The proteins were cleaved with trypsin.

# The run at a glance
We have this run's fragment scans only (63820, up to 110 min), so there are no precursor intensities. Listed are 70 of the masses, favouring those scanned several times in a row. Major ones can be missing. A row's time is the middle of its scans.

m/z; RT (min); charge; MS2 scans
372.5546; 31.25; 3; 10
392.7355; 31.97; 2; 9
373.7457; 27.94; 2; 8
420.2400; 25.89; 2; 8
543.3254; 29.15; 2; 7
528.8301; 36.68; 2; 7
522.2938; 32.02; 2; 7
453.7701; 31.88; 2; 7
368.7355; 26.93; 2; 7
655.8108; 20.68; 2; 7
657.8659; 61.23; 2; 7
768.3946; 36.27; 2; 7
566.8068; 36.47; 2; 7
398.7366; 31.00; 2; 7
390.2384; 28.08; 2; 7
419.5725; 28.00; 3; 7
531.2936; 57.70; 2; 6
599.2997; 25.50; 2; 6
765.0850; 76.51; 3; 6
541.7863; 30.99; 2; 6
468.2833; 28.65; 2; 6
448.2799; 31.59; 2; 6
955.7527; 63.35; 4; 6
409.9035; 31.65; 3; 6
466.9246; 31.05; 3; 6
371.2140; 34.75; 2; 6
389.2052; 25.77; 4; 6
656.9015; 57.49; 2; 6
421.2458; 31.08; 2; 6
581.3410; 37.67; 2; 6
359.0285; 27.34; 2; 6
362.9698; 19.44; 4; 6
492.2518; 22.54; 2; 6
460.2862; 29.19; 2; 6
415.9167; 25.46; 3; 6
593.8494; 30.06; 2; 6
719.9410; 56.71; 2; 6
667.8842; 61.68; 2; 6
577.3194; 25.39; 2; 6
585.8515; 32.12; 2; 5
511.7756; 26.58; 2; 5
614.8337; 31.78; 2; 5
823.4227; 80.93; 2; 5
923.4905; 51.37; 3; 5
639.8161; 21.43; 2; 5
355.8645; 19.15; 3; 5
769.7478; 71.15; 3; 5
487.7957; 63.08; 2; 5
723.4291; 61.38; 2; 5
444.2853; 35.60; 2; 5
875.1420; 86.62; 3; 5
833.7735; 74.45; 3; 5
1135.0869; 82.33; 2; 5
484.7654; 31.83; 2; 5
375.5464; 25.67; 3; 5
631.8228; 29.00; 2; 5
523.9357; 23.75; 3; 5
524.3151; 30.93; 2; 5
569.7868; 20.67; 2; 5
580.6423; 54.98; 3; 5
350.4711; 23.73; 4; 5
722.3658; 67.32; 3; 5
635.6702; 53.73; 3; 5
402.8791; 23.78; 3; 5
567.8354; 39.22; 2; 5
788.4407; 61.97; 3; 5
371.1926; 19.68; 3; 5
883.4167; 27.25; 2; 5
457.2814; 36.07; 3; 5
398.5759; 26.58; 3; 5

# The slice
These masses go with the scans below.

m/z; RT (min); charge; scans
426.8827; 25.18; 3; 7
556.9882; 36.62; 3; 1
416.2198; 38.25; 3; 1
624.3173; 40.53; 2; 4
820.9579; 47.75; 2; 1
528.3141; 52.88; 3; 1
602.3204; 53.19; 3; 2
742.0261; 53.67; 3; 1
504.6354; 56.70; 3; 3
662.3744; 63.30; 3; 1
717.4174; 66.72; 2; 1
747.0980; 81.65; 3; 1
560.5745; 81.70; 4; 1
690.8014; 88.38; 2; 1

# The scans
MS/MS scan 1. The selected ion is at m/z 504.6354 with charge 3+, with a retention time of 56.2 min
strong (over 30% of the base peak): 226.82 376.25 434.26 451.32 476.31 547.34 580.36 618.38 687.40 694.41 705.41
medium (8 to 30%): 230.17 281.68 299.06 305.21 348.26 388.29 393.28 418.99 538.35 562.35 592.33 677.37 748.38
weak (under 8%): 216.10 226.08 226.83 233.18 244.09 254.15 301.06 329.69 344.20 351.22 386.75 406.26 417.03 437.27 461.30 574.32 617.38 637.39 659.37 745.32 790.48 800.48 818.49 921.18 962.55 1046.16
Interpretation: (+304.21)-EIASLNEK(+304.21) (60%); or (+304.21)-ELASLNEK(+304.21) (35%)
I/L variants: identical fragment masses.
Interpreted peaks for the leading candidate:
451.32 → y1
580.36 → y2
694.41 → y3
434.26 → b1
547.34 → b2
618.38 → b3
705.41 → b4
818.49 → b5
562.35 → y2-H2O
281.68 → y2-H2O 2+
687.40 → b4-H2O
800.48 → b5-H2O
406.26 → a1
216.10 → int. NE-CO
226.08 → int. NE-H2O
244.09 → int. NE
305.21 → tag ion

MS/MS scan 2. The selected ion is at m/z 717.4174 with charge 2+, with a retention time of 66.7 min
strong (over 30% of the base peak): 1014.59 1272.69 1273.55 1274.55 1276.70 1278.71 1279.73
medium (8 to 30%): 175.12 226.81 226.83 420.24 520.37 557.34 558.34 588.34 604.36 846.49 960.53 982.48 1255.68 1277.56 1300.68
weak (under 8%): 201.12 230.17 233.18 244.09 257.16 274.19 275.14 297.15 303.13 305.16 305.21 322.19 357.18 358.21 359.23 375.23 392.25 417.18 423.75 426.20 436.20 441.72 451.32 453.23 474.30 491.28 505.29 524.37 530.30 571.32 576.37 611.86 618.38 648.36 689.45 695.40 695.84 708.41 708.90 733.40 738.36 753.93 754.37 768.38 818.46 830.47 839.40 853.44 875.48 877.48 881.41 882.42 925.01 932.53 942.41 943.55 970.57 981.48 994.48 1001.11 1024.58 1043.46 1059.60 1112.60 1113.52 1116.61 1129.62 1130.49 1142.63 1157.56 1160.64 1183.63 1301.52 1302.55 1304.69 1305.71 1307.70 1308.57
Interpretation: (+304.21)-DALLENVTVR (99%)
Interpreted peaks:
175.12 → y1
274.19 → y2
375.23 → y3
474.30 → y4
588.34 → y5
830.47 → y7
943.55 → y8
1014.59 → y9
420.24 → b1
491.28 → b2
604.36 → b3
846.49 → b5
960.53 → b6
1059.60 → b7
1160.64 → b8
257.16 → y2-NH3
358.21 → y3-NH3
571.32 → y5-NH3
1142.63 → b8-H2O
392.25 → a1
576.37 → a3
708.41 → parent-H2O 2+
708.90 → parent-NH3 2+
357.18 → int. LEN
305.21 → tag ion
Apparently also in the isolation window: (+304.21)-YDANNIYLAANYGETR, 3+, precursor 718.03. Ions: b4 768.38, y8 881.41, b5 882.42, y10 1157.56

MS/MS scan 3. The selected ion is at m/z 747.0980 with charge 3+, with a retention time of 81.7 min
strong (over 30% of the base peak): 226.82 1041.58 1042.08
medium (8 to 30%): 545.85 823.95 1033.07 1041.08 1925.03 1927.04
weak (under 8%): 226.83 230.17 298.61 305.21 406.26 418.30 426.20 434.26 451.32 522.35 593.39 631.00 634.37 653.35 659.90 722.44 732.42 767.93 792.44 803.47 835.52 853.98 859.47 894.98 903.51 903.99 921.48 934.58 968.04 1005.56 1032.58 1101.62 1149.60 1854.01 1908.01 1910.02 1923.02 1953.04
Interpretation: (+304.21)-EVTASEIDRVIEAAK(+304.21) (99%)
Interpreted peaks:
451.32 → y1
522.35 → y2
593.39 → y3
722.44 → y4
835.52 → y5
934.58 → y6
545.85 → y7 2+
659.90 → y9 2+
767.93 → y11 2+
853.98 → y13 2+
903.51 → y14 2+
434.26 → b1
634.37 → b3
792.44 → b5
921.48 → b6
1149.60 → b8
653.35 → b9 2+
823.95 → b12 2+
859.47 → b13 2+
894.98 → b14 2+
406.26 → a1
305.21 → tag ion

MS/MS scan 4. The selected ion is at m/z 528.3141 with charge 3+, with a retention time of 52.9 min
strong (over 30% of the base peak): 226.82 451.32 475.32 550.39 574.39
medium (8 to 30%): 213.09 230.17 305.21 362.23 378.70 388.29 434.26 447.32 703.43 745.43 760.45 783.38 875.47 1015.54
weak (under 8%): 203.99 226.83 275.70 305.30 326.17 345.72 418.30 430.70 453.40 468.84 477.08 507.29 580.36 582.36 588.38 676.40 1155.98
Interpretation: (+304.21)-GIVEGDGTVK(+304.21) (99%)
Interpreted peaks:
451.32 → y1
550.39 → y2
275.70 → y2 2+
362.23 → b1
475.32 → b2
574.39 → b3
703.43 → b4
760.45 → b5
875.47 → b6
345.72 → y4-H2O 2+
1015.54 → b8-H2O
447.32 → a2
305.21 → tag ion

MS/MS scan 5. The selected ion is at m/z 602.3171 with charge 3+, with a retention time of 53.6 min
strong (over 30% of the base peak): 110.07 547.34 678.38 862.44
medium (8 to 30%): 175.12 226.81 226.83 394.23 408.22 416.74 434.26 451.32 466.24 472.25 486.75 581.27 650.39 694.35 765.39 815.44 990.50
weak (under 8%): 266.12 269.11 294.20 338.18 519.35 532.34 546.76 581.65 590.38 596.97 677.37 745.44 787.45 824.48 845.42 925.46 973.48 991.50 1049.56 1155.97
Interpretation: (+304.21)-EIMHQPALDQYR (99%)
Interpreted peaks:
175.12 → y1
338.18 → y2
466.24 → y3
581.27 → y4
694.35 → y5
765.39 → y6
862.44 → y7
990.50 → y8
434.26 → b1
547.34 → b2
678.38 → b3
815.44 → b4
408.22 → b4 2+
472.25 → b5 2+
845.42 → y7-NH3
973.48 → y8-NH3
486.75 → y8-H2O 2+
519.35 → a2
650.39 → a3
787.45 → a4
266.12 → int. HQ
269.11 → int. MH
110.07 → immonium H

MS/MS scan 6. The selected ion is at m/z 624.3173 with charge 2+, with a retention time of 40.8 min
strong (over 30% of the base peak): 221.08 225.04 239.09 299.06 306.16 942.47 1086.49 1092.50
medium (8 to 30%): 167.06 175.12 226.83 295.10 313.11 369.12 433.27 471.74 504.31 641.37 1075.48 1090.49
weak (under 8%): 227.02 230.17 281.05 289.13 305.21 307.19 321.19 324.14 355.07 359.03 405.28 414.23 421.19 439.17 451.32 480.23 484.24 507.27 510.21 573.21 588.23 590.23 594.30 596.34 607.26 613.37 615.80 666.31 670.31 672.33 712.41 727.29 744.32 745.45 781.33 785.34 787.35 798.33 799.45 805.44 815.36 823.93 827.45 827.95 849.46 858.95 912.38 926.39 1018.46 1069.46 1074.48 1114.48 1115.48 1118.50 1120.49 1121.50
Interpretation: (+304.21)-QAHWN(+0.98)MR (99%)
Interpreted peaks:
175.12 → y1
306.16 → y2
421.19 → y3
607.26 → y4
744.32 → y5
815.36 → y6
433.27 → b1
504.31 → b2
641.37 → b3
827.45 → b4
414.23 → b4 2+
942.47 → b5
471.74 → b5 2+
289.13 → y2-NH3
590.23 → y4-NH3
727.29 → y5-NH3
798.33 → y6-NH3
405.28 → a1
613.37 → a3
799.45 → a4
615.80 → parent-NH3 2+
439.17 → int. HWN(+0.98)
510.21 → int. AHWN(+0.98)
305.21 → tag ion

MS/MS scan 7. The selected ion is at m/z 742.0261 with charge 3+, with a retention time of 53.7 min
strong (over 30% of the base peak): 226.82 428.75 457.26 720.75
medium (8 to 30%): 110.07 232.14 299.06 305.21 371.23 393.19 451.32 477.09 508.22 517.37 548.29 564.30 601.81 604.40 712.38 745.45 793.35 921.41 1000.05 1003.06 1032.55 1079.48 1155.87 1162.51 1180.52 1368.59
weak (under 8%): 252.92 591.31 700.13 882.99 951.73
Interpretation: (+304.21)-LVSHDGMTGTQAVDDMSR (99%)
Interpreted peaks:
393.19 → y3
508.22 → y4
793.35 → y7
921.41 → y8
1079.48 → y10
1180.52 → y11
1368.59 → y13
517.37 → b2
604.40 → b3
371.23 → b4 2+
428.75 → b5 2+
457.26 → b6 2+
601.81 → b9 2+
1162.51 → y11-H2O
564.30 → b8-H2O 2+
110.07 → immonium H
305.21 → tag ion

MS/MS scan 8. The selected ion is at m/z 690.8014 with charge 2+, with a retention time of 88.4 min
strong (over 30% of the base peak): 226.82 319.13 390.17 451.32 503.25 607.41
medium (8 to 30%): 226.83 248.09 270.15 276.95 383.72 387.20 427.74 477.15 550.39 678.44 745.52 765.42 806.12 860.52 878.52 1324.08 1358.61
Interpretation: unidentified

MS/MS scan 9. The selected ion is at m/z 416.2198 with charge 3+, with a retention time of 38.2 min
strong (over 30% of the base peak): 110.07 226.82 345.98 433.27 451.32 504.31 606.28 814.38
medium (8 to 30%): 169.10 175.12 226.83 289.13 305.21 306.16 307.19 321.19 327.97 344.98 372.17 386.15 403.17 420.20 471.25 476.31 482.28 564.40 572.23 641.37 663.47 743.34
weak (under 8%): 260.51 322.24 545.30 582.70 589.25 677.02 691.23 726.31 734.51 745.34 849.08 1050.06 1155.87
Relative to scan 6, the neutral mass is about 0.98 Da lighter. Recurring here: that scan's b1, b2, b3, y1 and y2. Shifted by that mass, divided by the ion's charge: scan 6's b5 2+ to 471.25, y3 to 420.20, y4 to 606.28, y5 to 743.34, y6 to 814.38.
Interpretation: (+304.21)-QAHWNMR (99%)
Interpreted peaks:
175.12 → y1
306.16 → y2
420.20 → y3
606.28 → y4
743.34 → y5
372.17 → y5 2+
814.38 → y6
433.27 → b1
504.31 → b2
641.37 → b3
321.19 → b3 2+
471.25 → b5 2+
289.13 → y2-NH3
403.17 → y3-NH3
589.25 → y4-NH3
726.31 → y5-NH3
476.31 → a2
110.07 → immonium H
305.21 → tag ion

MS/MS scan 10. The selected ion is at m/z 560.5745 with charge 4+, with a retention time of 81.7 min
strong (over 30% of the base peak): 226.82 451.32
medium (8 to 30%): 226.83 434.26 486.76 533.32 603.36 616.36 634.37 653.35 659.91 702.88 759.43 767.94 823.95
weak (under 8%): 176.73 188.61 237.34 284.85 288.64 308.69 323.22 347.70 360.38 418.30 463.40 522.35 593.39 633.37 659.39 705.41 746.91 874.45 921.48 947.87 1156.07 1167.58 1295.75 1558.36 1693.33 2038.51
Same neutral mass as scan 3, in a different charge state and at about the same time. Shared peaks include that scan's b6, b9 2+, b12 2+, y1, y2, y3, y9 2+ and y11 2+.
Interpretation: (+304.21)-EVTASEIDRVIEAAK(+304.21) (99%)
Interpreted peaks:
451.32 → y1
522.35 → y2
593.39 → y3
603.36 → y8 2+
659.91 → y9 2+
767.94 → y11 2+
434.26 → b1
533.32 → b2
634.37 → b3
705.41 → b4
921.48 → b6
653.35 → b9 2+
702.88 → b10 2+
759.43 → b11 2+
823.95 → b12 2+
616.36 → b3-H2O

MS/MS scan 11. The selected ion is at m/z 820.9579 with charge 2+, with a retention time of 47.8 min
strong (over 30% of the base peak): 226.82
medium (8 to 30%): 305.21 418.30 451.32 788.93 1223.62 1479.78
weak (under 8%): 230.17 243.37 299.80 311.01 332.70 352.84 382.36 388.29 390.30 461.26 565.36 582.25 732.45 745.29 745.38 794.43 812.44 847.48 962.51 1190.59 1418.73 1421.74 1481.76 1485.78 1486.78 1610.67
Interpretation: (+304.21)-ISGAVDDNNK(+304.21) (99%)
Interpreted peaks:
451.32 → y1
565.36 → y2
794.43 → y4
1223.62 → y9
418.30 → b1
732.45 → b5
847.48 → b6
962.51 → b7
1190.59 → b9
390.30 → a1
812.44 → parent-NH3 2+
305.21 → tag ion

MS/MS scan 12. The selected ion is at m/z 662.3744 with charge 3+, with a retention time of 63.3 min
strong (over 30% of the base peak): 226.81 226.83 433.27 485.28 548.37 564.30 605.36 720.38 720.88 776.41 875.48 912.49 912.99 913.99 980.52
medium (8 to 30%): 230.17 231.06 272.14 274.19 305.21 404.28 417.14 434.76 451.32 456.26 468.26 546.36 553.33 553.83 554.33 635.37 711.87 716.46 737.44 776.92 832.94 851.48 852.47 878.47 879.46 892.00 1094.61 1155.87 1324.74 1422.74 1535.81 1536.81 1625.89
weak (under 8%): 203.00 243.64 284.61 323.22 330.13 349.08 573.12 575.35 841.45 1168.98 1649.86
Interpretation: (+304.21)-QIN(+0.98)DVIENIRPNVR (95%)
Interpreted peaks:
274.19 → y2
485.28 → y4
434.76 → y7 2+
605.36 → y10 2+
1324.74 → y11
720.38 → y12 2+
776.92 → y13 2+
433.27 → b1
546.36 → b2
776.41 → b4
875.48 → b5
468.26 → y4-NH3
737.44 → y6-NH3
851.48 → y7-NH3
980.52 → y8-NH3
1422.74 → y12-NH3
711.87 → y12-NH3 2+
1535.81 → y13-NH3
231.06 → int. N(+0.98)D
330.13 → int. N(+0.98)DV
305.21 → tag ion
720.88 → y12 2+ iso1
1536.81 → y13-NH3 iso1

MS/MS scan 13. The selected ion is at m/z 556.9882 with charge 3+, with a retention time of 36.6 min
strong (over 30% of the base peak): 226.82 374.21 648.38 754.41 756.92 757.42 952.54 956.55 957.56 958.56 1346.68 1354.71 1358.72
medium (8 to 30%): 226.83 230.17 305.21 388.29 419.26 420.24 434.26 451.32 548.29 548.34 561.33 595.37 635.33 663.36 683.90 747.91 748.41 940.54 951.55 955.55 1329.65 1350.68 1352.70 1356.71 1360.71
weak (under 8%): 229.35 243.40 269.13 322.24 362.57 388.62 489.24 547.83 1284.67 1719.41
Interpretation: (+304.21)-NESLK(+304.21)DAQR (99%)
Interpreted peaks:
374.21 → y3
489.24 → y4
561.33 → y7 2+
419.26 → b1
548.29 → b2
635.33 → b3
748.41 → b4
648.38 → b6 2+
683.90 → b7 2+
747.91 → b8 2+
305.21 → tag ion

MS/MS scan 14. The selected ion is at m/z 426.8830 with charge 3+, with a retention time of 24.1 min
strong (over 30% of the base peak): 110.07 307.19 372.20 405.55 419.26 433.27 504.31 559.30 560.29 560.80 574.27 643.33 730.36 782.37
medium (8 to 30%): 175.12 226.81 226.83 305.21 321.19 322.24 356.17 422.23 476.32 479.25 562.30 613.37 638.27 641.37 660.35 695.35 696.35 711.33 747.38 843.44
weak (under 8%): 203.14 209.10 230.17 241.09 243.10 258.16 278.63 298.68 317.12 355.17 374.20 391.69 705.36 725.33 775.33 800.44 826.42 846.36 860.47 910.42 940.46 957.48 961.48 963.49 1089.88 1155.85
Against scan 9, this peptide measures about 31.99 Da heavier. Shared peaks include scan 9's b1, b2, b3, b3 2+ and y1. Moved by the same mass: that scan's y4 to 638.27, y5 to 775.33, y6 to 846.36.
Interpretation: (+304.21)-QAHW(+15.99)NM(+15.99)R (90%)
Interpreted peaks:
175.12 → y1
638.27 → y4
775.33 → y5
846.36 → y6
433.27 → b1
504.31 → b2
641.37 → b3
321.19 → b3 2+
843.44 → b4
422.23 → b4 2+
957.48 → b5
479.25 → b5 2+
258.16 → y2-CH4SO
372.20 → y3-CH4SO
574.27 → y4-CH4SO
711.33 → y5-CH4SO
782.37 → y6-CH4SO
826.42 → b4-NH3
940.46 → b5-NH3
476.32 → a2
613.37 → a3
405.55 → parent-CH4SO 3+
110.07 → immonium H
305.21 → tag ion

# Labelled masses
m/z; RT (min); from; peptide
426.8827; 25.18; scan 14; (+304.21)-QAHW(+15.99)NM(+15.99)R
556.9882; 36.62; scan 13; (+304.21)-NESLK(+304.21)DAQR
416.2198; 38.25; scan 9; (+304.21)-QAHWNMR
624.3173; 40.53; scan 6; (+304.21)-QAHWN(+0.98)MR
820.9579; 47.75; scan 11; (+304.21)-ISGAVDDNNK(+304.21)
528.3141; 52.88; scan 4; (+304.21)-GIVEGDGTVK(+304.21)
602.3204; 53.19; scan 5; (+304.21)-EIMHQPALDQYR
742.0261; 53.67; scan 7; (+304.21)-LVSHDGMTGTQAVDDMSR
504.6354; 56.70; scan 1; (+304.21)-EIASLNEK(+304.21) (I or L uncertain)
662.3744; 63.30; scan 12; (+304.21)-QIN(+0.98)DVIENIRPNVR
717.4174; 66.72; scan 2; (+304.21)-DALLENVTVR
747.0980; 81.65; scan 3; (+304.21)-EVTASEIDRVIEAAK(+304.21)
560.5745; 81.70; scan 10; (+304.21)-EVTASEIDRVIEAAK(+304.21)
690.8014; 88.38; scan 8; not assigned